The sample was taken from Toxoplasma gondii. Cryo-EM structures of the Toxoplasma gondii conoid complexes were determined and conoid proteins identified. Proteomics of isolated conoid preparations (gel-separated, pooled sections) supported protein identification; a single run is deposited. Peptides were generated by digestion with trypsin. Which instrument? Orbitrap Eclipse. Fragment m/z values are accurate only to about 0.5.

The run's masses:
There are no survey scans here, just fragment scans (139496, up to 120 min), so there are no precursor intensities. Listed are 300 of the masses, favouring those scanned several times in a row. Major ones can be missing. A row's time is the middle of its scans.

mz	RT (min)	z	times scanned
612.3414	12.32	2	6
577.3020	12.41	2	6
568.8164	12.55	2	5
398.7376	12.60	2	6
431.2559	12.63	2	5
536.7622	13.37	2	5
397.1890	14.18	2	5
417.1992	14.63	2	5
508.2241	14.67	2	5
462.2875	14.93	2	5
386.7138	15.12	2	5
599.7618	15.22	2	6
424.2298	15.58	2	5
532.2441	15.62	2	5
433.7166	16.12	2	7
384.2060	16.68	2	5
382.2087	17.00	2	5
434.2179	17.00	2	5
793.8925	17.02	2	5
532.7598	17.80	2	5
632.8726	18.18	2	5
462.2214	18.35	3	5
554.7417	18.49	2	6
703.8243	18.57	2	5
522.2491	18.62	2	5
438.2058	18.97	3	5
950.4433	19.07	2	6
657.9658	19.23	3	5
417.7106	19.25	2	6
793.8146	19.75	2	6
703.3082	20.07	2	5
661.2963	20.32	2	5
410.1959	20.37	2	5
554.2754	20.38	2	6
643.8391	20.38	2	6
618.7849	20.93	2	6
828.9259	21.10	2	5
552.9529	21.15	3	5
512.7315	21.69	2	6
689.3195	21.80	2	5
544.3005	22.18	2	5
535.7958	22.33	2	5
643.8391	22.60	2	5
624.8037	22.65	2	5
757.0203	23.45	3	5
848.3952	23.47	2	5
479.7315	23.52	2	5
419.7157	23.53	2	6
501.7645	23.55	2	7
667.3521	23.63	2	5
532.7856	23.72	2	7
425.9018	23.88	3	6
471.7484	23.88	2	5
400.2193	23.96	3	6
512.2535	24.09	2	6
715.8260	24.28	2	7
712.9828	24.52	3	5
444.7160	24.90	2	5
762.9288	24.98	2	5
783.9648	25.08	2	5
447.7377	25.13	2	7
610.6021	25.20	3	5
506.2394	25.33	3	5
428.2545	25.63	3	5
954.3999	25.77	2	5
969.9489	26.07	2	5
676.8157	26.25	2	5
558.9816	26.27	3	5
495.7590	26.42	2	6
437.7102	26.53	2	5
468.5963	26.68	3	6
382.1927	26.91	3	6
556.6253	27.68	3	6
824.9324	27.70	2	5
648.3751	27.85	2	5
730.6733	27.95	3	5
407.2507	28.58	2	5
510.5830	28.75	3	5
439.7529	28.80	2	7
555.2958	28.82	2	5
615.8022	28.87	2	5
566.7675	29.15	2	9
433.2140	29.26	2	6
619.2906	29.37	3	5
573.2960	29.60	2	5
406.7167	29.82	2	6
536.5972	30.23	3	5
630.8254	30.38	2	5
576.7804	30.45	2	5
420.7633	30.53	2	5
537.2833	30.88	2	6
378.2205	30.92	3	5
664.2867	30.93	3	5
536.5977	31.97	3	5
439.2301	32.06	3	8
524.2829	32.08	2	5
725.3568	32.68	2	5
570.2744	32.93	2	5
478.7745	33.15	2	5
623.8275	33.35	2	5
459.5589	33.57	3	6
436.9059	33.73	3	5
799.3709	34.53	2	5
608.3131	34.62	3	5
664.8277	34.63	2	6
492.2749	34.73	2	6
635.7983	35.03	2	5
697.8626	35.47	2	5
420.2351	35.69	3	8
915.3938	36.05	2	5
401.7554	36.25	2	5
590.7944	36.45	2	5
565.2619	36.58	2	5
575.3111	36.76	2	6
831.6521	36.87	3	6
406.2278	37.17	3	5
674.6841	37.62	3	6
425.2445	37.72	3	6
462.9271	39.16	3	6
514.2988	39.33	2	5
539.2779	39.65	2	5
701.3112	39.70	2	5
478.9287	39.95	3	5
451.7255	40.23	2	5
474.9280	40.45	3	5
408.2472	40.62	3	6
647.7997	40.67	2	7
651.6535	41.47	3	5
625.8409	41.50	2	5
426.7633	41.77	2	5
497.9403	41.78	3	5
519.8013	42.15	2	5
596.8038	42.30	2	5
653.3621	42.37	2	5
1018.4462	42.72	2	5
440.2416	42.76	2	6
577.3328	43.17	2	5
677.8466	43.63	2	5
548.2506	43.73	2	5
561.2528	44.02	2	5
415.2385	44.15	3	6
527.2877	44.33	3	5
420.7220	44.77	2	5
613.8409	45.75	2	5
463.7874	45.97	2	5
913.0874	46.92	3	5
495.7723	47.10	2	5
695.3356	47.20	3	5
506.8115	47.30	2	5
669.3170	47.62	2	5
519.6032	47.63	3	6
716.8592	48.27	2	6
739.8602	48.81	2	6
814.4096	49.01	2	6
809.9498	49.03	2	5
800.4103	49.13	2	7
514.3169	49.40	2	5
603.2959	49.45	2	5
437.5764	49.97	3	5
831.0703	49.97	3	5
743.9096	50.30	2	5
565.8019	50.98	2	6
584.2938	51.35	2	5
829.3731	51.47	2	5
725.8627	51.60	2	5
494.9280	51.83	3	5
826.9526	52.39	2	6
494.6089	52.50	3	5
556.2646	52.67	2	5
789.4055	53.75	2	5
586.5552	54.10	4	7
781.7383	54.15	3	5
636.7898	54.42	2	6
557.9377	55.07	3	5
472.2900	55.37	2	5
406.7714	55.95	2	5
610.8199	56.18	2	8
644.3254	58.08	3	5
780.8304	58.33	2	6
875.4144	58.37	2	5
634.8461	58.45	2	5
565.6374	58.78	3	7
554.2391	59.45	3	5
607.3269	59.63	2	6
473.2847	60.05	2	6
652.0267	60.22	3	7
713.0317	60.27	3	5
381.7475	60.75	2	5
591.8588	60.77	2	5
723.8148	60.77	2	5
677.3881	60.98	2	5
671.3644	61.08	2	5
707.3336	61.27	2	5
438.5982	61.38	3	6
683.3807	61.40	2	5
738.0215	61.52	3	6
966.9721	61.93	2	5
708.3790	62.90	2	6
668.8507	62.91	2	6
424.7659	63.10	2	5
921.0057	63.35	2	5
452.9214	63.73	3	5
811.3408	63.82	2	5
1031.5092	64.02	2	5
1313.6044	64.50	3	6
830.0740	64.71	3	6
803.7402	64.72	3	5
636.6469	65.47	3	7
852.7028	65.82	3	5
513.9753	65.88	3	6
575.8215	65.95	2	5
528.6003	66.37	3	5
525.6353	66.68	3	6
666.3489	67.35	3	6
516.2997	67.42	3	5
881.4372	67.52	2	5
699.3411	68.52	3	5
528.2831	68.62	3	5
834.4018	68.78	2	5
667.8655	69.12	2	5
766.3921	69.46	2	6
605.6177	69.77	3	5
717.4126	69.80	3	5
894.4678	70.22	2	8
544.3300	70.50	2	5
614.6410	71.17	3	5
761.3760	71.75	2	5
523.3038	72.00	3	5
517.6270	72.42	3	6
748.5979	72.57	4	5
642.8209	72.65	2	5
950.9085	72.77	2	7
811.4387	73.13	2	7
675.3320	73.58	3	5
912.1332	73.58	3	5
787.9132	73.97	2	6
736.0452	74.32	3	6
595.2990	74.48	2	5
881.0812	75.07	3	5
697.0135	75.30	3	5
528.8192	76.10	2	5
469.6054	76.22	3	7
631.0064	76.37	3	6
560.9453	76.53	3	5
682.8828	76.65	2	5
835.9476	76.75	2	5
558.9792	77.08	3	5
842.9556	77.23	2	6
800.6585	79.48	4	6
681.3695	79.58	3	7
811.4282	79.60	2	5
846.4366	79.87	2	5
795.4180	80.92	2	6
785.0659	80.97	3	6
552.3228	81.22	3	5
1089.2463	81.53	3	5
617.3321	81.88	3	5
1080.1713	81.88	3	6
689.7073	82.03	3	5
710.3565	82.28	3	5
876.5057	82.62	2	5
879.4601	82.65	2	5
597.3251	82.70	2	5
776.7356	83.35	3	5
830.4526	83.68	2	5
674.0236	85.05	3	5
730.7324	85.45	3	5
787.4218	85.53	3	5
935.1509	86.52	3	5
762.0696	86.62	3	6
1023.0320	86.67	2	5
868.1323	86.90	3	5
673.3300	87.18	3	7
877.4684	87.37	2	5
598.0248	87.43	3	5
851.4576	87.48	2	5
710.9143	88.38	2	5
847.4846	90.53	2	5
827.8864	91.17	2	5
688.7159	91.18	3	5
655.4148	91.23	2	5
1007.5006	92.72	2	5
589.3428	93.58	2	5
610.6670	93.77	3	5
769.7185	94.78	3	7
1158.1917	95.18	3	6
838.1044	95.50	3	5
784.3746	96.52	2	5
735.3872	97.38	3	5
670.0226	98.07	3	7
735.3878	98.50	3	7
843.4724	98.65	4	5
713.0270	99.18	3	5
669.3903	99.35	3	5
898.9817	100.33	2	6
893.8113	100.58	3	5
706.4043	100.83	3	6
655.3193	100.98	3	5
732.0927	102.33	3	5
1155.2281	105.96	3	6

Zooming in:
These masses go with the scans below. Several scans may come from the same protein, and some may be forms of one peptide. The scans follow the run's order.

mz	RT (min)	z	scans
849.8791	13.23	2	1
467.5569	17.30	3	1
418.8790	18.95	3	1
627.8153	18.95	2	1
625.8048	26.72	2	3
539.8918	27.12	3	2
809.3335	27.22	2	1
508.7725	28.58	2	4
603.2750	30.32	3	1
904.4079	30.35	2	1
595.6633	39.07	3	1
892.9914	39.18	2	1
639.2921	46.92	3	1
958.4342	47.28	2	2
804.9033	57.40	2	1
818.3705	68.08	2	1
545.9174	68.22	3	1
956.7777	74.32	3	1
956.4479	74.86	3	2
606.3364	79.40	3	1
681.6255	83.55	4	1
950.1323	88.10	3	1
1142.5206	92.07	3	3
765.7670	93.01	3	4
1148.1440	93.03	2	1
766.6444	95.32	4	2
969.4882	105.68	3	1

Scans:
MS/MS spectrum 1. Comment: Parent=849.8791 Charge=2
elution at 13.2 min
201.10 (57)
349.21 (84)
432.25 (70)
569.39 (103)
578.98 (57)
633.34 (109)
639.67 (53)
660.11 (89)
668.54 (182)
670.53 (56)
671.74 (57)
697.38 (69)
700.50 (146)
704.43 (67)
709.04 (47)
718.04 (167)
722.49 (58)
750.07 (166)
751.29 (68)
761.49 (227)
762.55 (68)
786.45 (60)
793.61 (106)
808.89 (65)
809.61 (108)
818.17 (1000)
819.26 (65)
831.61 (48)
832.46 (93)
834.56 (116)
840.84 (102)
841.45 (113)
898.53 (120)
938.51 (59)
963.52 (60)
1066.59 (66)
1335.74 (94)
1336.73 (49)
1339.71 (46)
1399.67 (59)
Assigned peaks: 349.21 [y3], 633.34 [y5], 761.49 [y6], 898.53 [y7], 578.98 [y9++], 671.74 [y11++], 1399.67 [y12], 700.50 [y12++], 750.07 [y13++], 793.61 [y14++], 201.10 [b2], 938.51 [b9], 1066.59 [b10], 840.84 [precursor-H2O++], 762.55 [y6 isotope]
Rank 1: LSVGGEEEHQHM(ox)SSR
Confidence in the match: 0.99

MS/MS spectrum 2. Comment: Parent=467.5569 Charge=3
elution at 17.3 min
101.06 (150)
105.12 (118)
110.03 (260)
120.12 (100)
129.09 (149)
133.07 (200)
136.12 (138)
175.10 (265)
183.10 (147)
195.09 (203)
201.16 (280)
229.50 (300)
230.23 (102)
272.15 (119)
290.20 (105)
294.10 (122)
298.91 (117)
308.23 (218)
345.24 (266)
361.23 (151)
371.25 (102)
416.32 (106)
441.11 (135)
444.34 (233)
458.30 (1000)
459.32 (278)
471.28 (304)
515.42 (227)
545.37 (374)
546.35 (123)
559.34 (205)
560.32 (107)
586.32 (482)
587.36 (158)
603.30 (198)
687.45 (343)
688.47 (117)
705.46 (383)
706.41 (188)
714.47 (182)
Assigned peaks: 175.10 [y1], 361.23 [y3], 458.30 [y4], 559.34 [y5], 687.45 [y6], 195.09 [b2], 308.23 [b3], 471.28 [b4], 586.32 [b5], 714.47 [b6], 290.20 [b3-H2O], 136.12 [immonium Y], 459.32 [y4 isotope], 587.36 [b5 isotope], 688.47 [y6 isotope]
Rank 1: HGLYDQQTPGER
Confidence in the match: 0.99

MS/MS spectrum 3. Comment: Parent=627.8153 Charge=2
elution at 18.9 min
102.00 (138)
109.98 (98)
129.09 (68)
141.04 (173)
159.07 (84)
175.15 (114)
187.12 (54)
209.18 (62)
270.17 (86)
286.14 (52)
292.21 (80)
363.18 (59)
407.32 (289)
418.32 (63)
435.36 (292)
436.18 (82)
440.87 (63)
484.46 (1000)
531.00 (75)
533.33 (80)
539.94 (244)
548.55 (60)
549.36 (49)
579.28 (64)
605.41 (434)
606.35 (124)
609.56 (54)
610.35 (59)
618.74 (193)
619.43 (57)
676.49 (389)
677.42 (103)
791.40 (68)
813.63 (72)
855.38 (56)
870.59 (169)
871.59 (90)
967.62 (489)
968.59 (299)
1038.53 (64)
Assigned peaks: 175.15 [y1], 435.36 [y3], 548.55 [y4], 605.41 [y5], 676.49 [y6], 813.63 [y7], 407.32 [y7++], 870.59 [y8], 967.62 [y9], 484.46 [y9++], 159.07 [b2], 579.28 [b6], 418.32 [y3-NH3], 539.94 [y10-H2O++], 141.04 [b2-H2O], 270.17 [b3-H2O], 618.74 [precursor-H2O++], 109.98 [immonium H], 436.18 [y3 isotope], 606.35 [y5 isotope], 677.42 [y6 isotope], 871.59 [y8 isotope], 968.59 [y9 isotope]
Rank 1: GTEPGHAGLPYR
Confidence in the match: 0.99

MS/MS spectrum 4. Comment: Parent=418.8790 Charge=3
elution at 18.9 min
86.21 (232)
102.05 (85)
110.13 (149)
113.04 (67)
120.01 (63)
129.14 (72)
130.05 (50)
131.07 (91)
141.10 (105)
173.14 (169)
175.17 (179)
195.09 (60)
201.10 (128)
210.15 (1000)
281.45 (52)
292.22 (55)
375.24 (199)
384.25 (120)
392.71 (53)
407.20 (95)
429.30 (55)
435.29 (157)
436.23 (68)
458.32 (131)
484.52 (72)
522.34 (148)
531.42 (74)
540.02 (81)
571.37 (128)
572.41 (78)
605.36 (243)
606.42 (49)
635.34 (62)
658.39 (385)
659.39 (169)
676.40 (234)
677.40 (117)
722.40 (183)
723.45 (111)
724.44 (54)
The same neutral mass as scan 3, at another charge and at about the same time. Shared peaks include scan 3's y1, y3, y5, y6, y7++ and y9++.
Assigned peaks: 175.17 [y1], 435.29 [y3], 605.36 [y5], 676.40 [y6], 407.20 [y7++], 484.52 [y9++], 531.42 [y4-NH3], 141.10 [b2-H2O], 131.07 [a2], 86.21 [immonium L/I], 110.13 [immonium H], 606.42 [y5 isotope], 677.40 [y6 isotope]
Rank 1: GTEPGHAGLPYR
Confidence in the match: 0.99

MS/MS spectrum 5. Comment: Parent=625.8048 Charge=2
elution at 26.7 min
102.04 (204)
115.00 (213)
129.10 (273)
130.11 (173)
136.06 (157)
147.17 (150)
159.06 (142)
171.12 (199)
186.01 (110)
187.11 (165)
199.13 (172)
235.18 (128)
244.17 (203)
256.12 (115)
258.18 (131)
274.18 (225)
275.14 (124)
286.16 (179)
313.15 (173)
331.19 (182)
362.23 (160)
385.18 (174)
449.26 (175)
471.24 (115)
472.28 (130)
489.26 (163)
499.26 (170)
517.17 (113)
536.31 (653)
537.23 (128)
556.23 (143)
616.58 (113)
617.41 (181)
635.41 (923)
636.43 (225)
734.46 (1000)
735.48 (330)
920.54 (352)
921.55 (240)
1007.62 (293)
Assigned peaks: 147.17 [y1], 362.23 [y3], 449.26 [y4], 536.31 [y5], 635.41 [y6], 734.46 [y7], 920.54 [y8], 1007.62 [y9], 115.00 [b2], 244.17 [b3], 331.19 [b4], 517.17 [b5], 258.18 [y2-NH3], 313.15 [b4-H2O], 499.26 [b5-H2O], 489.26 [a5], 159.06 [immonium W], 537.23 [y5 isotope], 636.43 [y6 isotope], 735.48 [y7 isotope], 921.55 [y8 isotope]
Rank 1: GGESWVVSSSQK
Confidence in the match: 0.99

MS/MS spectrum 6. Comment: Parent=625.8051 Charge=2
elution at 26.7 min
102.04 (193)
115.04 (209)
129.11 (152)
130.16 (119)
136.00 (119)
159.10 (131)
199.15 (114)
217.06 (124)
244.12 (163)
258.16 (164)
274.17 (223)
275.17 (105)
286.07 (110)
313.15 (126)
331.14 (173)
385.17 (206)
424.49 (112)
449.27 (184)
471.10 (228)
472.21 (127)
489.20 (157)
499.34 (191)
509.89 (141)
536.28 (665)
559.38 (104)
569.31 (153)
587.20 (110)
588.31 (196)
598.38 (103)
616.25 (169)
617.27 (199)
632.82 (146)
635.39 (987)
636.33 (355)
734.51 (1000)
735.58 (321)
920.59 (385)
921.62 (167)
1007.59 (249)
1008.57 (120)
The same precursor as scan 5 and at about the same time. The peaks in common include scan 5's b3, b4, y4, y5, y6, y7, y8 and y9.
Assigned peaks: 275.17 [y2], 449.27 [y4], 536.28 [y5], 635.39 [y6], 734.51 [y7], 920.59 [y8], 1007.59 [y9], 115.04 [b2], 244.12 [b3], 331.14 [b4], 616.25 [b6], 129.11 [y1-H2O], 258.16 [y2-NH3], 313.15 [b4-H2O], 499.34 [b5-H2O], 598.38 [b6-H2O], 489.20 [a5], 588.31 [a6 or y11-H2O++], 159.10 [immonium W], 636.33 [y6 isotope], 735.58 [y7 isotope], 921.62 [y8 isotope], 1008.57 [y9 isotope]
Rank 1: GGESWVVSSSQK
Confidence in the match: 0.99

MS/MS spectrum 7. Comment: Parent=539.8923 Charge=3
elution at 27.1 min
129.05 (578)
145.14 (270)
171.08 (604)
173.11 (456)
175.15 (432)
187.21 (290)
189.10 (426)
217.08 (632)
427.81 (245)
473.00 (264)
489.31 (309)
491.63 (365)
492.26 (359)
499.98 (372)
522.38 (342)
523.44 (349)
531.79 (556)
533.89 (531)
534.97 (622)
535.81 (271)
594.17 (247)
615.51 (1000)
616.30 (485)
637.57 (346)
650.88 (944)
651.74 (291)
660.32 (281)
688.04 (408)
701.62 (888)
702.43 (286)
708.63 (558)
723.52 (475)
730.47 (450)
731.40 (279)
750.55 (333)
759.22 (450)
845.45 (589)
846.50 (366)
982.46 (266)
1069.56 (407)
Assigned peaks: 175.15 [y1], 730.47 [y6], 845.45 [y7], 982.46 [y8], 491.63 [y8++], 1069.56 [y9], 615.51 [y10++], 650.88 [y11++], 701.62 [y12++], 759.22 [y13++], 217.08 [b2], 531.79 [b10++], 189.10 [a2], 533.89 [precursor-H2O+++], 731.40 [y6 isotope], 846.50 [y7 isotope]
Rank 1: TDTAC(cam)SHDSSFSFR
Confidence in the match: 0.99

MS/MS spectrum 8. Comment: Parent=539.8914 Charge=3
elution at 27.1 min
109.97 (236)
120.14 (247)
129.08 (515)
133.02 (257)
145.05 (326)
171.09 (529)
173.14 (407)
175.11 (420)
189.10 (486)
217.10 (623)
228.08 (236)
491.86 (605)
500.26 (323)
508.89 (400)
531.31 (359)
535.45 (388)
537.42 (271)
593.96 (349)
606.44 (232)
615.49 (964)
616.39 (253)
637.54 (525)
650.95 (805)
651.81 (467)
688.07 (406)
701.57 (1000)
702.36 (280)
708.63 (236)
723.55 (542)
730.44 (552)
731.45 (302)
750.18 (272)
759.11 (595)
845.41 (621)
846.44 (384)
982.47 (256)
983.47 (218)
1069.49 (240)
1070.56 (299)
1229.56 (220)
Same precursor as scan 7 and at about the same time. Recurring here: scan 7's y7, y8, y8++, y9, y10++, y11++, y12++ and y13++.
Assigned peaks: 175.11 [y1], 730.44 [y6], 845.41 [y7], 982.47 [y8], 491.86 [y8++], 1069.49 [y9], 535.45 [y9++], 1229.56 [y10], 615.49 [y10++], 650.95 [y11++], 701.57 [y12++], 759.11 [y13++], 217.10 [b2], 606.44 [y10-H2O++], 189.10 [a2], 750.18 [y13-H2O++ or y13-NH3++], 109.97 [immonium H], 120.14 [immonium F], 731.45 [y6 isotope], 846.44 [y7 isotope]
Rank 1: TDTAC(cam)SHDSSFSFR
Confidence in the match: 0.99

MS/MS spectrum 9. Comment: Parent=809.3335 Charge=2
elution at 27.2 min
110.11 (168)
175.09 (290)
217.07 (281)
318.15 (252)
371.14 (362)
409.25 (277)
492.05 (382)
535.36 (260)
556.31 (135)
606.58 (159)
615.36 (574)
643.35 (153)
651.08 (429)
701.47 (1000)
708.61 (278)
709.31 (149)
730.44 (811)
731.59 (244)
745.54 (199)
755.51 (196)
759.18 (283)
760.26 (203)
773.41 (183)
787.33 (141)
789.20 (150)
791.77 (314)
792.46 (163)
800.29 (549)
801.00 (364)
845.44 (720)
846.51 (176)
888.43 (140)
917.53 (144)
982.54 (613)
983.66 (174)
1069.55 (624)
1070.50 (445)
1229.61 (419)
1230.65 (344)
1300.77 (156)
Same neutral mass as scan 8, at another charge and at about the same time. Shared peaks include that scan's y8++, y9, y9++, y10, y10++, y11++, y12++ and y13++.
Assigned peaks: 175.09 [y1], 409.25 [y3], 556.31 [y4], 643.35 [y5], 730.44 [y6], 845.44 [y7], 982.54 [y8], 492.05 [y8++], 1069.55 [y9], 535.36 [y9++], 1229.61 [y10], 615.36 [y10++], 1300.77 [y11], 651.08 [y11++], 701.47 [y12++], 759.18 [y13++], 217.07 [b2], 318.15 [b3], 773.41 [b7], 888.43 [b8], 371.14 [b4-H2O], 800.29 [precursor-H2O++], 110.11 [immonium H], 731.59 [y6 isotope], 846.51 [y7 isotope], 983.66 [y8 isotope], 1070.50 [y9 isotope], 1230.65 [y10 isotope]
Rank 1: TDTAC(cam)SHDSSFSFR
Confidence in the match: 0.99

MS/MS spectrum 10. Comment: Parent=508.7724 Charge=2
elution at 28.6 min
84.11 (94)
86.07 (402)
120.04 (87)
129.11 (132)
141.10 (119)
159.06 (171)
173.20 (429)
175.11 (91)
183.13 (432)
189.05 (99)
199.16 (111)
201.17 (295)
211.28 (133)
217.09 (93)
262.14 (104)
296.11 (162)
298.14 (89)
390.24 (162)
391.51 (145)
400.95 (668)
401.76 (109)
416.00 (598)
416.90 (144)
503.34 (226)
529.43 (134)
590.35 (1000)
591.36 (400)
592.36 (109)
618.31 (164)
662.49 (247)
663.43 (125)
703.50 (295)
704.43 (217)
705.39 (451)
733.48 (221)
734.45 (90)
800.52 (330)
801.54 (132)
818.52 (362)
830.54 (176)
Assigned peaks: 175.11 [y1], 262.14 [y2], 390.24 [y3], 503.34 [y4], 590.35 [y5], 703.50 [y6], 800.52 [y7], 400.95 [y7++], 217.09 [b2], 199.16 [b2-H2O], 296.11 [b3-H2O], 189.05 [a2], 86.07 [immonium L/I], 591.36 [y5 isotope], 801.54 [y7 isotope]
Rank 1: ESPLSLQSR
Confidence in the match: 0.98

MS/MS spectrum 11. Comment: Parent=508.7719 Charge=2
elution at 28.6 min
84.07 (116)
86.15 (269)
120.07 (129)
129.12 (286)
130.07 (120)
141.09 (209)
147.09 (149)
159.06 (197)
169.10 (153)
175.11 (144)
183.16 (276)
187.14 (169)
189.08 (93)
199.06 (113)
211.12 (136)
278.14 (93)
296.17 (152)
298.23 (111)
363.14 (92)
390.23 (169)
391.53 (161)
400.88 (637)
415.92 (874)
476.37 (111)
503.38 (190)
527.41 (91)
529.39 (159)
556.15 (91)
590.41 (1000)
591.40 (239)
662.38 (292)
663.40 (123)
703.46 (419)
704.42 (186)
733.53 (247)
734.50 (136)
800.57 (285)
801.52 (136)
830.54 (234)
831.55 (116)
The same precursor as scan 10 and at about the same time. Recurring here: that scan's y1, y3, y4, y5, y6, y7 and y7++.
Assigned peaks: 175.11 [y1], 390.23 [y3], 503.38 [y4], 590.41 [y5], 703.46 [y6], 800.57 [y7], 400.88 [y7++], 199.06 [b2-H2O], 296.17 [b3-H2O], 189.08 [a2], 86.15 [immonium L/I], 591.40 [y5 isotope], 704.42 [y6 isotope], 801.52 [y7 isotope]
Rank 1: ESPLSLQSR
Confidence in the match: 0.98

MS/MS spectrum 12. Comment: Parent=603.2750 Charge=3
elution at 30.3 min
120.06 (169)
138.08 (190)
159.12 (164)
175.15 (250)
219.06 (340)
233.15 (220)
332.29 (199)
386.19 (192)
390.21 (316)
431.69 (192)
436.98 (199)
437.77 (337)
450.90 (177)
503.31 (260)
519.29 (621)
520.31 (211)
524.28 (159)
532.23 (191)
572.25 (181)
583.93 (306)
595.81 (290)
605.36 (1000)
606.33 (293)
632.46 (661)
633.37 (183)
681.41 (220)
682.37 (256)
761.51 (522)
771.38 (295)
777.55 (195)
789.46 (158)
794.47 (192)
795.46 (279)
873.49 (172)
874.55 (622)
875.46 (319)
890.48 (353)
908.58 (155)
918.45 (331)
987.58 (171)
Assigned peaks: 175.15 [y1], 390.21 [y3], 519.29 [y4], 632.46 [y5], 761.51 [y6], 890.48 [y7], 605.36 [b5], 789.46 [b7], 918.45 [b8], 524.28 [b9++], 873.49 [y7-NH3], 436.98 [y7-H2O++], 771.38 [b7-H2O], 386.19 [b7-H2O++], 450.90 [b8-H2O++], 120.06 [immonium F], 520.31 [y4 isotope], 606.33 [b5 isotope], 633.37 [y5 isotope]
Rank 1: FRDADPSEEELETNR
Confidence in the match: 0.99

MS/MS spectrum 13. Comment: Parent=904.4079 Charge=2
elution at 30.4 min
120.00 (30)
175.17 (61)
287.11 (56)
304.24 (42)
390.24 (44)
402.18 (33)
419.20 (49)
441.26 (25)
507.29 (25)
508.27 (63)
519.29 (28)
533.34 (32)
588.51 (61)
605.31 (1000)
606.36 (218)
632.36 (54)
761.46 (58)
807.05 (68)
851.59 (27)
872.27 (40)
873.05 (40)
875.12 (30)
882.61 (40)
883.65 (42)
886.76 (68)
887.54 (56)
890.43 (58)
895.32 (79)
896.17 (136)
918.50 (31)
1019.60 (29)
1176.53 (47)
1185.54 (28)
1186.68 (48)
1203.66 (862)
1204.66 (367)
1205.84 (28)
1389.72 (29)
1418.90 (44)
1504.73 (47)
The same neutral mass as scan 12, in a different charge state and at about the same time. Recurring here: scan 12's b5, b8, y1, y3, y4, y5 and y6.
Assigned peaks: 175.17 [y1], 390.24 [y3], 519.29 [y4], 632.36 [y5], 761.46 [y6], 1019.60 [y8], 1203.66 [y10], 1389.72 [y12], 1504.73 [y13], 304.24 [b2], 419.20 [b3], 605.31 [b5], 918.50 [b8], 1176.53 [b10], 1185.54 [y10-H2O], 1186.68 [y10-NH3], 287.11 [b2-NH3], 402.18 [b3-NH3], 896.17 [precursor-NH3++], 606.36 [b5 isotope], 1204.66 [y10 isotope]
Rank 1: FRDADPSEEELETNR
Confidence in the match: 0.99

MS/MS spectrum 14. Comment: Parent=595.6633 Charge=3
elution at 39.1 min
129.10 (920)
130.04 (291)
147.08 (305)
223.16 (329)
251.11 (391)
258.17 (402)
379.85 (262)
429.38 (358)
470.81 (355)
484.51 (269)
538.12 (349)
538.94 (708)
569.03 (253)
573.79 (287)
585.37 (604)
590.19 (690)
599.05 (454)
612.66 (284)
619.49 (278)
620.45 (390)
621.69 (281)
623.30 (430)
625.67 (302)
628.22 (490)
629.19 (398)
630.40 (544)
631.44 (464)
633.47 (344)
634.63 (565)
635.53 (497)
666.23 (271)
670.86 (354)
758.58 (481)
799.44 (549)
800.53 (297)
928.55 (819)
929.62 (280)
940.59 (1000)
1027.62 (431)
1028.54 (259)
Assigned peaks: 147.08 [y1], 630.40 [y5], 758.58 [y6], 379.85 [y6++], 429.38 [y7++], 258.17 [b2], 585.37 [b5], 799.44 [b7], 928.55 [b8], 1027.62 [b9], 800.53 [b7 isotope], 929.62 [b8 isotope], 1028.54 [b9 isotope]
Rank 1: TRPTEVDEVKLLQEK
Confidence in the match: 0.99

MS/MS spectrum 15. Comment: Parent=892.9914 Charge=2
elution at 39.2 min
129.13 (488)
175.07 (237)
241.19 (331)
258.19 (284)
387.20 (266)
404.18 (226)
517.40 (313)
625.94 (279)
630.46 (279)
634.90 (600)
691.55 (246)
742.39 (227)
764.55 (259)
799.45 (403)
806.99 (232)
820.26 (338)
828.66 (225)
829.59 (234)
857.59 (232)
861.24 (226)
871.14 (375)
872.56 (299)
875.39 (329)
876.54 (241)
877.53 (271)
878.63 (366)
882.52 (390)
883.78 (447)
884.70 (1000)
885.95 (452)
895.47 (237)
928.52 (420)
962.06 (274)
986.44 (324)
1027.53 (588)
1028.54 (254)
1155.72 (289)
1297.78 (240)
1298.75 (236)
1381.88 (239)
The same neutral mass as scan 14, in a different charge state and at about the same time. Recurring here: that scan's b2, b7, b8, b9 and y5.
Assigned peaks: 404.18 [y3], 517.40 [y4], 630.46 [y5], 857.59 [y7], 764.55 [y13++], 258.19 [b2], 799.45 [b7], 928.52 [b8], 1027.53 [b9], 1155.72 [b10], 634.90 [b11++], 1381.88 [b12], 691.55 [b12++], 820.26 [b14++], 129.13 [y1-H2O], 387.20 [y3-NH3], 241.19 [b2-NH3], 883.78 [precursor-H2O++], 1028.54 [b9 isotope]
Rank 1: TRPTEVDEVKLLQEK
Confidence in the match: 0.99

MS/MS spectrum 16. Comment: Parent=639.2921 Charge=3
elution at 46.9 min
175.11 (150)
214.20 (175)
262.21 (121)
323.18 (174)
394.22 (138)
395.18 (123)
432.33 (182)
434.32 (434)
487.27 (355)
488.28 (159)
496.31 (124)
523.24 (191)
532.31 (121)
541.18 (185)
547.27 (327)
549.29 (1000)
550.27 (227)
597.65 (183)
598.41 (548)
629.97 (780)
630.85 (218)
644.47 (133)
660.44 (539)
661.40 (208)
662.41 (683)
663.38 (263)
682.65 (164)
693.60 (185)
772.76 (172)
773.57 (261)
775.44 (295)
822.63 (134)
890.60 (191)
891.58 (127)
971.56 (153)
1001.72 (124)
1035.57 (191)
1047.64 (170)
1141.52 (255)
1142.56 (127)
Assigned peaks: 175.11 [y1], 262.21 [y2], 434.32 [y4], 549.29 [y5], 662.41 [y6], 775.44 [y7], 890.60 [y8], 541.18 [b6], 1141.52 [b12], 532.31 [y5-NH3], 323.18 [b4-H2O], 394.22 [b5-H2O], 523.24 [b6-H2O], 550.27 [y5 isotope], 663.38 [y6 isotope], 891.58 [y8 isotope], 1142.56 [b12 isotope]
Rank 1: EGPGAEADGNQDLLDTASR
Confidence in the match: 0.90

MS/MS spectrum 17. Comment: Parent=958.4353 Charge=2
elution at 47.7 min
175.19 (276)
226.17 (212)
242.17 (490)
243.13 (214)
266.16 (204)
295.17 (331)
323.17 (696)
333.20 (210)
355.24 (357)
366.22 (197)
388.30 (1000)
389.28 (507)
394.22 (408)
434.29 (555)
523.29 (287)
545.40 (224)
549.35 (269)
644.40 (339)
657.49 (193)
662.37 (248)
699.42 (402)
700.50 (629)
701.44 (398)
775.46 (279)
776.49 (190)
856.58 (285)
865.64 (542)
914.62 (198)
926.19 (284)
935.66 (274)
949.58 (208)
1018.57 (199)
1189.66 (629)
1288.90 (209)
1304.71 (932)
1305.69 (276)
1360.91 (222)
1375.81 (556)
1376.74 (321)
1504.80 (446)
Same neutral mass as scan 16, in a different charge state. The peaks in common include that scan's y1, y4, y5, y6 and y7.
Assigned peaks: 175.19 [y1], 333.20 [y3], 434.29 [y4], 549.35 [y5], 662.37 [y6], 775.46 [y7], 1018.57 [y9], 1189.66 [y11], 1304.71 [y12], 1375.81 [y13], 1504.80 [y14], 865.64 [y17++], 856.58 [y17-H2O++], 266.16 [b3-H2O], 323.17 [b4-H2O], 394.22 [b5-H2O], 523.29 [b6-H2O], 949.58 [precursor-H2O++], 1305.69 [y12 isotope], 1376.74 [y13 isotope]
Rank 1: EGPGAEADGNQDLLDTASR
Confidence in the match: 0.99

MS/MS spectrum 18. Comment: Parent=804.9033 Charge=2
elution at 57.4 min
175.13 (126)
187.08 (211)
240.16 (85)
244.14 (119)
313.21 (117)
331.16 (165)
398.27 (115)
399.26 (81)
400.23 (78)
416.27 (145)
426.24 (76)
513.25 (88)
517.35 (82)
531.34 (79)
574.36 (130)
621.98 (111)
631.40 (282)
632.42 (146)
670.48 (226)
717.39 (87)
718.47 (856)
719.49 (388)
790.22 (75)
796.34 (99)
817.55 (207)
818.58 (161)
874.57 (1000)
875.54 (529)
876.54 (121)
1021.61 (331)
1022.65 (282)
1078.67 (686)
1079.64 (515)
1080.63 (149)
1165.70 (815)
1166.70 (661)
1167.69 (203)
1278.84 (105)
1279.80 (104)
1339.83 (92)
Assigned peaks: 175.13 [y1], 517.35 [y5], 574.36 [y6], 631.40 [y7], 718.47 [y8], 817.55 [y9], 874.57 [y10], 1021.61 [y11], 1078.67 [y12], 1165.70 [y13], 1278.84 [y14], 187.08 [b2], 244.14 [b3], 331.16 [b4], 531.34 [b6], 313.21 [b4-H2O], 426.24 [b5-H2O], 513.25 [b6-H2O], 717.39 [b8-H2O], 416.27 [a5], 632.42 [y7 isotope], 719.49 [y8 isotope], 875.54 [y10 isotope], 1079.64 [y12 isotope], 1166.70 [y13 isotope], 1279.80 [y14 isotope]
Rank 1: GEGSLSGFGVSGGGATLR
Confidence in the match: 0.99

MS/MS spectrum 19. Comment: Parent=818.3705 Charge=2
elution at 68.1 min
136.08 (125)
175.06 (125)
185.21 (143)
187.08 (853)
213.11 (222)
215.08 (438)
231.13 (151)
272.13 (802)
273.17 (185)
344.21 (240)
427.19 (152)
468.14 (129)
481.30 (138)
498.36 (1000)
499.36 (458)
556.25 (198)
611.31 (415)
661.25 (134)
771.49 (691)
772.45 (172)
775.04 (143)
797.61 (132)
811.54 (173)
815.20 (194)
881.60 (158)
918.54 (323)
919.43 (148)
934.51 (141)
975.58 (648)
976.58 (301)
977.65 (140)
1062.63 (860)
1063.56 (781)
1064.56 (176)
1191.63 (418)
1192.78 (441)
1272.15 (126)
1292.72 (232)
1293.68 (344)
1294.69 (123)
Assigned peaks: 175.06 [y1], 272.13 [y2], 498.36 [y4], 611.31 [y5], 771.49 [y6], 918.54 [y7], 975.58 [y8], 1062.63 [y9], 1191.63 [y10], 1292.72 [y11], 215.08 [b2], 344.21 [b3], 661.25 [b6], 481.30 [y4-NH3], 427.19 [b4-H2O], 556.25 [b5-H2O], 187.08 [a2], 772.45 [y6 isotope], 919.43 [y7 isotope], 976.58 [y8 isotope]
Rank 1: DVETESGFC(cam)LPEPR
Confidence in the match: 0.99

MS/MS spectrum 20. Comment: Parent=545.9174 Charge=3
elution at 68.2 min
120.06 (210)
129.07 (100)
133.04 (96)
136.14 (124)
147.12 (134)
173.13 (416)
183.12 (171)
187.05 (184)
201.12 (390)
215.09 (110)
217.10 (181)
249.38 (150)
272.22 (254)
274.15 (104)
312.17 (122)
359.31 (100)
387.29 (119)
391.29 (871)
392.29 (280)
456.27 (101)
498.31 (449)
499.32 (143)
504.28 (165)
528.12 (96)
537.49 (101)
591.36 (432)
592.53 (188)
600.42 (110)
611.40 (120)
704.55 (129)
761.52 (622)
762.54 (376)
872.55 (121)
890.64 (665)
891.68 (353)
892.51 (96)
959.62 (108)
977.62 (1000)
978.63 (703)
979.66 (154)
The same neutral mass as scan 19, in a different charge state and at about the same time. Recurring here: scan 19's b2, y2, y4 and y5.
Assigned peaks: 272.22 [y2], 201.12 [y3++], 498.31 [y4], 611.40 [y5], 215.09 [b2], 504.28 [b9-H2O++], 187.05 [a2], 120.06 [immonium F], 499.32 [y4 isotope]
Rank 1: DVETESGFC(cam)LPEPR
Confidence in the match: 0.90

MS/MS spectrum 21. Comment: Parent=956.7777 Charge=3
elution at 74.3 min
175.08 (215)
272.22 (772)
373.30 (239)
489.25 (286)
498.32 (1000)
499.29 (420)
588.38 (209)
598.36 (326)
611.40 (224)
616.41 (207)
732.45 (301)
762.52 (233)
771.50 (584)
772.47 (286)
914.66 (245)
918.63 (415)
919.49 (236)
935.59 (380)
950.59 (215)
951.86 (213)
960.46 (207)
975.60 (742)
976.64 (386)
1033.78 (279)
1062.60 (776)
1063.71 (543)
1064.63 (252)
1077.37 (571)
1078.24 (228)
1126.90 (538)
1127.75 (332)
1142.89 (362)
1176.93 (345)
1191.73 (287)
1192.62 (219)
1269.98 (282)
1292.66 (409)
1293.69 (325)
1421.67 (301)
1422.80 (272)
Assigned peaks: 175.08 [y1], 272.22 [y2], 498.32 [y4], 611.40 [y5], 771.50 [y6], 918.63 [y7], 975.60 [y8], 1062.60 [y9], 1191.73 [y10], 1292.66 [y11], 1421.67 [y12], 1033.78 [y18++], 1077.37 [y19++], 1126.90 [y20++], 616.41 [b6], 598.36 [b6-H2O], 588.38 [a6], 950.59 [precursor-H2O+++], 499.29 [y4 isotope], 772.47 [y6 isotope], 919.49 [y7 isotope], 976.64 [y8 isotope], 1063.71 [y9 isotope], 1192.62 [y10 isotope], 1293.69 [y11 isotope], 1422.80 [y12 isotope]
Rank 1: GGESWVVSSSQKDVETESGFC(cam)LPEPR at M+1
Confidence in the match: 0.98

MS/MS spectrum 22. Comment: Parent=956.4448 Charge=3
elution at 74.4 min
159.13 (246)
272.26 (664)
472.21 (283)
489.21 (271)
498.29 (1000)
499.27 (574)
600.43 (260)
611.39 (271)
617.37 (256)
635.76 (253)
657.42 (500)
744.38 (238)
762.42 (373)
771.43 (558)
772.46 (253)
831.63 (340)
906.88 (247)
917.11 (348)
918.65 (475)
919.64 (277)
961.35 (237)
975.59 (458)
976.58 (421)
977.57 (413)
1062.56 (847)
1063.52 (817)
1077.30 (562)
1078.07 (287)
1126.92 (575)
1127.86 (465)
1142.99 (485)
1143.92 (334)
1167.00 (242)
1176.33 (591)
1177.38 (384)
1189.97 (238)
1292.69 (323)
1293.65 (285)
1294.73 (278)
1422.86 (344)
Compared with scan 20, the neutral mass is about 1231.58 Da heavier. The peaks in common include that scan's y2, y4 and y5.
Assigned peaks: 272.26 [y2], 498.29 [y4], 611.39 [y5], 771.43 [y6], 975.59 [y8], 1062.56 [y9], 1292.69 [y11], 1077.30 [y19++], 1126.92 [y20++], 1176.33 [y21++], 489.21 [a5 or b10++], 918.65 [y7 or y24+++], 159.13 [immonium W], 772.46 [y6 isotope], 1293.65 [y11 isotope]
Rank 1: GGESWVVSSSQKDVETESGFC(cam)LPEPR
Confidence in the match: 0.90

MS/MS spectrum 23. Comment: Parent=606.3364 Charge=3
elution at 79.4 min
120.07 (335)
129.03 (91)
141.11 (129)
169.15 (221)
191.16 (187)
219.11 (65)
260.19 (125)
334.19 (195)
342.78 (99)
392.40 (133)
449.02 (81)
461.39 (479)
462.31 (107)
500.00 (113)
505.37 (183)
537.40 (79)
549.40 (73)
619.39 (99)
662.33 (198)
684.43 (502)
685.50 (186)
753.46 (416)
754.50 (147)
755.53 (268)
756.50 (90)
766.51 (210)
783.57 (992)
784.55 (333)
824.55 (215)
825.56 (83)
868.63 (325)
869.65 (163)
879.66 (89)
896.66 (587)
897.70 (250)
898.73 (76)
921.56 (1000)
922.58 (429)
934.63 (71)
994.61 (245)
Assigned peaks: 260.19 [y2], 462.31 [y4], 549.40 [y5], 753.46 [y7], 824.55 [y8], 921.56 [y9], 461.39 [y9++], 537.40 [b5], 342.78 [b6++], 783.57 [b7], 392.40 [b7++], 896.66 [b8], 449.02 [b8++], 766.51 [b7-NH3], 755.53 [a7], 684.43 [b6 or y13++], 120.07 [immonium F], 754.50 [y7 isotope], 784.55 [b7 isotope], 825.56 [y8 isotope], 897.70 [b8 isotope], 922.58 [y9 isotope]
Rank 1: RPPVSFVIPAFGSSDLK
Confidence in the match: 0.99

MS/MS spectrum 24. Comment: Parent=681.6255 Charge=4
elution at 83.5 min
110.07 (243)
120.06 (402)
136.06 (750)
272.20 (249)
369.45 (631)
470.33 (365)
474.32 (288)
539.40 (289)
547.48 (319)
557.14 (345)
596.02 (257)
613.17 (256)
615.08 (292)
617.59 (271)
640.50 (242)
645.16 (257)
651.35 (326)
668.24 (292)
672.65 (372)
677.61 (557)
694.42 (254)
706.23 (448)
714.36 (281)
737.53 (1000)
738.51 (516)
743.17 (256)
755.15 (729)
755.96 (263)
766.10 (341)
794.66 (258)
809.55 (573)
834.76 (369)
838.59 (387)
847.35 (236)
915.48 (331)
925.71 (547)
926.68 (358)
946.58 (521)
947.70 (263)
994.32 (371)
Assigned peaks: 272.20 [y2], 470.33 [y4], 640.50 [y6], 737.53 [y7], 838.59 [y8], 925.71 [y9], 915.48 [y16++], 755.15 [y20+++], 809.55 [y21+++], 766.10 [b13-H2O++], 369.45 [y7++ or b6++], 994.32 [y18++ or b17++], 110.07 [immonium H], 120.06 [immonium F], 136.06 [immonium Y], 738.51 [y7 isotope], 926.68 [y9 isotope]
Rank 1: QGLYFQGTLRPWTHLSTPGIVVPR
Confidence in the match: 0.99

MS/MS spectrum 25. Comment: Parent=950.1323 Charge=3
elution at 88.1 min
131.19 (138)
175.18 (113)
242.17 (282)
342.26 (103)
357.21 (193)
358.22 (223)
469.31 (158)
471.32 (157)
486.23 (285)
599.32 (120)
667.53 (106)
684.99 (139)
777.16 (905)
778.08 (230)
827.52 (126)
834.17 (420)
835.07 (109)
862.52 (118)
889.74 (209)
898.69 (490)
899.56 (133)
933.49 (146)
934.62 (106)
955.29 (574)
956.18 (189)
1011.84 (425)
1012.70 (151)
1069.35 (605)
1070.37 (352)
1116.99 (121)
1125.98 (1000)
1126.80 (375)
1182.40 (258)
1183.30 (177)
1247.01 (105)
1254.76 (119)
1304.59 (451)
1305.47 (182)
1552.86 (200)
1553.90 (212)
Assigned peaks: 175.18 [y1], 862.52 [y7], 933.49 [y8], 1254.76 [y11], 684.99 [y13++], 1552.86 [y15], 777.16 [y15++], 834.17 [y16++], 898.69 [y17++], 955.29 [y18++], 1011.84 [y19++], 1069.35 [y20++], 1125.98 [y21++], 1182.40 [y22++], 1247.01 [y23++], 1304.59 [y24++], 242.17 [b2], 357.21 [b3], 486.23 [b4], 599.32 [b5], 827.52 [b7], 469.31 [b4-NH3], 934.62 [y8 isotope], 1553.90 [y15 isotope]
Rank 1: LQDEILDLLENPSGGPSHAC(cam)GEVLER
Confidence in the match: 0.99

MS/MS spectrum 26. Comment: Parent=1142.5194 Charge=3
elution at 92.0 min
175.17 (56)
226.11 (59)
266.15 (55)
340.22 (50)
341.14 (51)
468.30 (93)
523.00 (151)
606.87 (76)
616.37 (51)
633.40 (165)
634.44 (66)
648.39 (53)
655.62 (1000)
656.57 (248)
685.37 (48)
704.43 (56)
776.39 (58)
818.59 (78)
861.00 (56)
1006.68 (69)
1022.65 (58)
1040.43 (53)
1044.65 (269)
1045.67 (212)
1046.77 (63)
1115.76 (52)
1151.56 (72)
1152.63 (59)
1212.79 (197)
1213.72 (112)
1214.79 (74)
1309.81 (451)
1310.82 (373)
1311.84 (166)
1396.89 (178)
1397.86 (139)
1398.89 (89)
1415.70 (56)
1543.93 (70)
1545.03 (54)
Assigned peaks: 175.17 [y1], 633.40 [y5], 704.43 [y6], 818.59 [y7], 1044.65 [y9], 523.00 [y9++], 1115.76 [y10], 1212.79 [y11], 606.87 [y11++], 1309.81 [y12], 655.62 [y12++], 1396.89 [y13], 1543.93 [y14], 1040.43 [b9], 1415.70 [b12], 616.37 [y5-NH3], 1022.65 [b9-H2O], 634.44 [y5 isotope], 1045.67 [y9 isotope], 1213.72 [y11 isotope], 1310.82 [y12 isotope], 1397.86 [y13 isotope], 1545.03 [y14 isotope]
Rank 1: TYPGFWC(cam)GASC(cam)QPQNQFSPPAPENAPFTIR
Confidence in the match: 0.90

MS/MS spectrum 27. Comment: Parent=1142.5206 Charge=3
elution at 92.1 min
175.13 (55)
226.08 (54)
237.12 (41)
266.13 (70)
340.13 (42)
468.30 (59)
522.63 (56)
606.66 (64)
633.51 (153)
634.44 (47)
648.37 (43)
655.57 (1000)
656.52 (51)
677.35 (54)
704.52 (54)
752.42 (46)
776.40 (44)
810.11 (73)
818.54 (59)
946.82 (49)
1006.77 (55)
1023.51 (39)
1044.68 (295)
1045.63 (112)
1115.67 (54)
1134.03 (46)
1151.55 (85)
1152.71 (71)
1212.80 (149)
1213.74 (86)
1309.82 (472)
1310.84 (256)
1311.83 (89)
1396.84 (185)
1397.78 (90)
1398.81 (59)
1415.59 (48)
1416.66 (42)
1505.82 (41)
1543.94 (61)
Same precursor as scan 26 and at about the same time. Recurring here: that scan's y7, y9, y10, y11, y12, y12++, y13 and y14.
Assigned peaks: 175.13 [y1], 633.51 [y5], 704.52 [y6], 818.54 [y7], 1044.68 [y9], 1115.67 [y10], 1212.80 [y11], 1309.82 [y12], 655.57 [y12++], 1396.84 [y13], 1543.94 [y14], 752.42 [b6], 1415.59 [b12], 634.44 [y5 isotope], 1045.63 [y9 isotope], 1213.74 [y11 isotope], 1310.84 [y12 isotope], 1397.78 [y13 isotope], 1416.66 [b12 isotope]
Rank 1: TYPGFWC(cam)GASC(cam)QPQNQFSPPAPENAPFTIR
Confidence in the match: 0.90

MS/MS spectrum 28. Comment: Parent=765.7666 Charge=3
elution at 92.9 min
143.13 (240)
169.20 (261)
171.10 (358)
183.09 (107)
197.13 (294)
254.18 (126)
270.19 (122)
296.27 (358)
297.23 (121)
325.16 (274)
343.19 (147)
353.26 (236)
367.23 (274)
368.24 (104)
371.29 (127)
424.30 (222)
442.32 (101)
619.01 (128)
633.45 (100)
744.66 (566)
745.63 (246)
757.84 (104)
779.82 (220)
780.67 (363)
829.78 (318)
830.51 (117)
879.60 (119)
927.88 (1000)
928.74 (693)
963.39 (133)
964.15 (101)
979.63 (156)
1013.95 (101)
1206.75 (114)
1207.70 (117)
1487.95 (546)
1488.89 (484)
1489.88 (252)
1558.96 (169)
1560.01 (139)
Assigned peaks: 633.45 [y6], 979.63 [y9], 1206.75 [y11], 1487.95 [y14], 744.66 [y14++], 1558.96 [y15], 779.82 [y15++], 829.78 [y16++], 927.88 [y18++], 619.01 [y18+++], 963.39 [y19++], 1013.95 [y20++], 171.10 [b2], 270.19 [b3], 371.29 [b4], 442.32 [b5], 353.26 [b4-H2O], 424.30 [b5-H2O], 143.13 [a2], 1488.89 [y14 isotope], 1560.01 [y15 isotope]
Rank 1: AVVTAPVVAPLANLFAQAGSDRK
Confidence in the match: 0.90

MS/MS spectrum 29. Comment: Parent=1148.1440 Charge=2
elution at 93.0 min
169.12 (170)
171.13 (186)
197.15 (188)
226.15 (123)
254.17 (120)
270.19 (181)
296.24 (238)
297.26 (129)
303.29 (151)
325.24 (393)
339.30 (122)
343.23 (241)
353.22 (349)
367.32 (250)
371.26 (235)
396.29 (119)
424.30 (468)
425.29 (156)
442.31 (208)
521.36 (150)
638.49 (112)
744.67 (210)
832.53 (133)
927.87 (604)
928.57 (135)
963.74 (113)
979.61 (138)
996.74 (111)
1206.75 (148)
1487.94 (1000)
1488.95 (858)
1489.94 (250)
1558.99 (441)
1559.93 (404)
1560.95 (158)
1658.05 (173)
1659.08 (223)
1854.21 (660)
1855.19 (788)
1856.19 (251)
Same neutral mass as scan 28, in a different charge state and at about the same time. Shared peaks include that scan's b4, b5, y9, y11, y14, y14++, y15 and y18++.
Assigned peaks: 303.29 [y2], 832.53 [y8], 979.61 [y9], 1206.75 [y11], 1487.94 [y14], 744.67 [y14++], 1558.99 [y15], 1658.05 [y16], 1854.21 [y18], 927.87 [y18++], 171.13 [b2], 270.19 [b3], 371.26 [b4], 442.31 [b5], 638.49 [b7], 353.22 [b4-H2O], 424.30 [b5-H2O], 521.36 [b6-H2O], 343.23 [a4], 425.29 [b5-H2O isotope], 1488.95 [y14 isotope], 1559.93 [y15 isotope], 1855.19 [y18 isotope]
Rank 1: AVVTAPVVAPLANLFAQAGSDRK
Confidence in the match: 0.99

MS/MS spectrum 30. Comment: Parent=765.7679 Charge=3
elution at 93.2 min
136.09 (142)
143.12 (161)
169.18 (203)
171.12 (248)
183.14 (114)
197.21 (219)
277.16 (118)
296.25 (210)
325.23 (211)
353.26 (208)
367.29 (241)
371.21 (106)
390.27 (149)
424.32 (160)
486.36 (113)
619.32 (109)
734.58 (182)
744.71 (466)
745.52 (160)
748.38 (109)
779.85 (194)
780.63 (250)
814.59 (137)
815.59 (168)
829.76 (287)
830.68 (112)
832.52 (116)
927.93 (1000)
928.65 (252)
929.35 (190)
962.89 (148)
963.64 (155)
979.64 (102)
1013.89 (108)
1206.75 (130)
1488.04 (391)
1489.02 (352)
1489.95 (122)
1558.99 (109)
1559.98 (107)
Same precursor as scan 28 and at about the same time. Recurring here: that scan's y14, y14++, y15, y15++, y16++, y18++, y19++ and y20++.
Assigned peaks: 832.52 [y8], 979.64 [y9], 1206.75 [y11], 1488.04 [y14], 744.71 [y14++], 1558.99 [y15], 779.85 [y15++], 829.76 [y16++], 927.93 [y18++], 962.89 [y19++], 1013.89 [y20++], 171.12 [b2], 371.21 [b4], 353.26 [b4-H2O], 424.32 [b5-H2O], 143.12 [a2], 1489.02 [y14 isotope], 1559.98 [y15 isotope]
Rank 1: AVVTAPVVAPLANLFAQAGSDRK
Confidence in the match: 0.90

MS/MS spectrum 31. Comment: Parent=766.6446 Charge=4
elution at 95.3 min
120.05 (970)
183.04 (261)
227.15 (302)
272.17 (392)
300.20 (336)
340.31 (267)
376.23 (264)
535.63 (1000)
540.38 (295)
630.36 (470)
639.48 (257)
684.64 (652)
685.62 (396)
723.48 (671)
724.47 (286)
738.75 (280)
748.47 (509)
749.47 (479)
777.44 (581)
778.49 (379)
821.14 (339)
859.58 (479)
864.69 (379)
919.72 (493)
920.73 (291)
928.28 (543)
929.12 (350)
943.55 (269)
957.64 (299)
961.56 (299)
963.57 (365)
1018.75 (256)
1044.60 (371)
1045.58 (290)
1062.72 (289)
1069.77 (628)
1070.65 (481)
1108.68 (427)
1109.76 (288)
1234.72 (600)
Assigned peaks: 376.23 [y4], 723.48 [y7], 957.64 [y9], 1044.60 [y10], 684.64 [y13++], 821.14 [y16++], 864.69 [y17++], 630.36 [b6], 777.44 [b7], 961.56 [b9], 1108.68 [b10], 943.55 [b9-H2O], 738.75 [b14-H2O++ or b14-NH3++], 120.05 [immonium F], 724.47 [y7 isotope], 778.49 [b7 isotope], 1045.58 [y10 isotope], 1109.76 [b10 isotope]
Rank 1: RTPGAFFPSFVQSASDPILSSFPLHSGGR at M+1
Confidence in the match: 0.90

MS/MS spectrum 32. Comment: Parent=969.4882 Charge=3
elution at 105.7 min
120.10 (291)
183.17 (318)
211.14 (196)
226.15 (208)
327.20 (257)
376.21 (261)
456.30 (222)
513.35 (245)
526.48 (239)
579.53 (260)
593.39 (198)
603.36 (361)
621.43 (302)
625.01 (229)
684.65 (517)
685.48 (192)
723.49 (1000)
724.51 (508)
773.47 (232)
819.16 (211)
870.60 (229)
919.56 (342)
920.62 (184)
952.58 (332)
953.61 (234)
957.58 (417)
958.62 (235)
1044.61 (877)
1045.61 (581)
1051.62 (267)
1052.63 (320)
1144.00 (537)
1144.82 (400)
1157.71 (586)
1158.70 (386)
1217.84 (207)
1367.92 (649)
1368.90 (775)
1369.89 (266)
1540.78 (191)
Assigned peaks: 376.21 [y4], 513.35 [y5], 723.49 [y7], 870.60 [y8], 957.58 [y9], 1044.61 [y10], 1157.71 [y11], 579.53 [y11++], 1367.92 [y13], 684.65 [y13++], 1144.00 [y22++], 327.20 [b4], 621.43 [b6], 952.58 [b9], 526.48 [b10++], 819.16 [b16++], 919.56 [y18-H2O++], 456.30 [b5-H2O], 603.36 [b6-H2O], 593.39 [a6], 1051.62 [b10 or y20++], 120.10 [immonium F], 724.51 [y7 isotope], 953.61 [b9 isotope], 958.62 [y9 isotope], 1045.61 [y10 isotope], 1158.70 [y11 isotope]
Rank 1: TPGAFFPSFVQSASDPILSSFPLHSGGR
Confidence in the match: 0.90

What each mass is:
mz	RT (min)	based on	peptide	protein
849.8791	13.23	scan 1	LSVGGEEEHQHM(ox)SSR	Kinesin motor domain-containing protein (A0A7J6KAC7)
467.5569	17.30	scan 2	HGLYDQQTPGER	Kinesin motor domain-containing protein (A0A7J6KAC7)
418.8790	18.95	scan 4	GTEPGHAGLPYR	Kinesin motor domain-containing protein (A0A7J6KAC7)
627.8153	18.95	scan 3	GTEPGHAGLPYR	Kinesin motor domain-containing protein (A0A7J6KAC7)
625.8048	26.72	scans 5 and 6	GGESWVVSSSQK	Kinesin motor domain-containing protein (A0A7J6KAC7)
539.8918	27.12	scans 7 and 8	TDTAC(cam)SHDSSFSFR	Kinesin motor domain-containing protein (A0A7J6KAC7)
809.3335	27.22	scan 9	TDTAC(cam)SHDSSFSFR	Kinesin motor domain-containing protein (A0A7J6KAC7)
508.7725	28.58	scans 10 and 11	ESPLSLQSR	Kinesin motor domain-containing protein (A0A7J6KAC7)
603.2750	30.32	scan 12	FRDADPSEEELETNR	Kinesin motor domain-containing protein (A0A7J6KAC7)
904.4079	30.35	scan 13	FRDADPSEEELETNR	Kinesin motor domain-containing protein (A0A7J6KAC7)
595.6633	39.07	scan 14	TRPTEVDEVKLLQEK	Kinesin motor domain-containing protein (A0A7J6KAC7)
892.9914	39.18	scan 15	TRPTEVDEVKLLQEK	Kinesin motor domain-containing protein (A0A7J6KAC7)
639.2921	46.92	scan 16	EGPGAEADGNQDLLDTASR	Kinesin motor domain-containing protein (A0A7J6KAC7)
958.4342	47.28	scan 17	EGPGAEADGNQDLLDTASR	Kinesin motor domain-containing protein (A0A7J6KAC7)
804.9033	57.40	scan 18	GEGSLSGFGVSGGGATLR	Kinesin motor domain-containing protein (A0A7J6KAC7)
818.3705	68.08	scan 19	DVETESGFC(cam)LPEPR	Kinesin motor domain-containing protein (A0A7J6KAC7)
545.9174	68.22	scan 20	DVETESGFC(cam)LPEPR	Kinesin motor domain-containing protein (A0A7J6KAC7)
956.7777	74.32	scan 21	GGESWVVSSSQKDVETESGFC(cam)LPEPR at M+1	Kinesin motor domain-containing protein (A0A7J6KAC7)
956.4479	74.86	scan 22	GGESWVVSSSQKDVETESGFC(cam)LPEPR	Kinesin motor domain-containing protein (A0A7J6KAC7)
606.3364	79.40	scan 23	RPPVSFVIPAFGSSDLK	Kinesin motor domain-containing protein (A0A7J6KAC7)
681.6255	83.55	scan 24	QGLYFQGTLRPWTHLSTPGIVVPR	Kinesin motor domain-containing protein (A0A7J6KAC7)
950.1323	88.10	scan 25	LQDEILDLLENPSGGPSHAC(cam)GEVLER	Kinesin motor domain-containing protein (A0A7J6KAC7)
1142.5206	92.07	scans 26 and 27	TYPGFWC(cam)GASC(cam)QPQNQFSPPAPENAPFTIR	Kinesin motor domain-containing protein (A0A7J6KAC7)
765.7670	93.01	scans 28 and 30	AVVTAPVVAPLANLFAQAGSDRK	Kinesin motor domain-containing protein (A0A7J6KAC7)
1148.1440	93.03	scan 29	AVVTAPVVAPLANLFAQAGSDRK	Kinesin motor domain-containing protein (A0A7J6KAC7)
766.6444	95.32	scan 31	RTPGAFFPSFVQSASDPILSSFPLHSGGR at M+1	Kinesin motor domain-containing protein (A0A7J6KAC7)
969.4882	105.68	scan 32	TPGAFFPSFVQSASDPILSSFPLHSGGR	Kinesin motor domain-containing protein (A0A7J6KAC7)

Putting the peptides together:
- Scans 1, 2, 3, 4, 5, 6, 7, 8, 9, 10, 11, 12, 13, 14, 15, 16, 17, 18, 19, 20, 21, 22, 23, 24, 25, 26, 27, 28, 29, 30, 31 and 32: 19 peptides of Kinesin motor domain-containing protein (TGRH88_010760, A0A7J6KAC7). These scans cover residues 763-791, 804-856, 1047-1091, 1134-1148, 1166-1180, 1182-1190, 1223-1234, 1278-1303, 1313-1336, 1404-1418, 1444-1460, 1650-1663, 1697-1714 and 1759-1770 of its 2410 residues.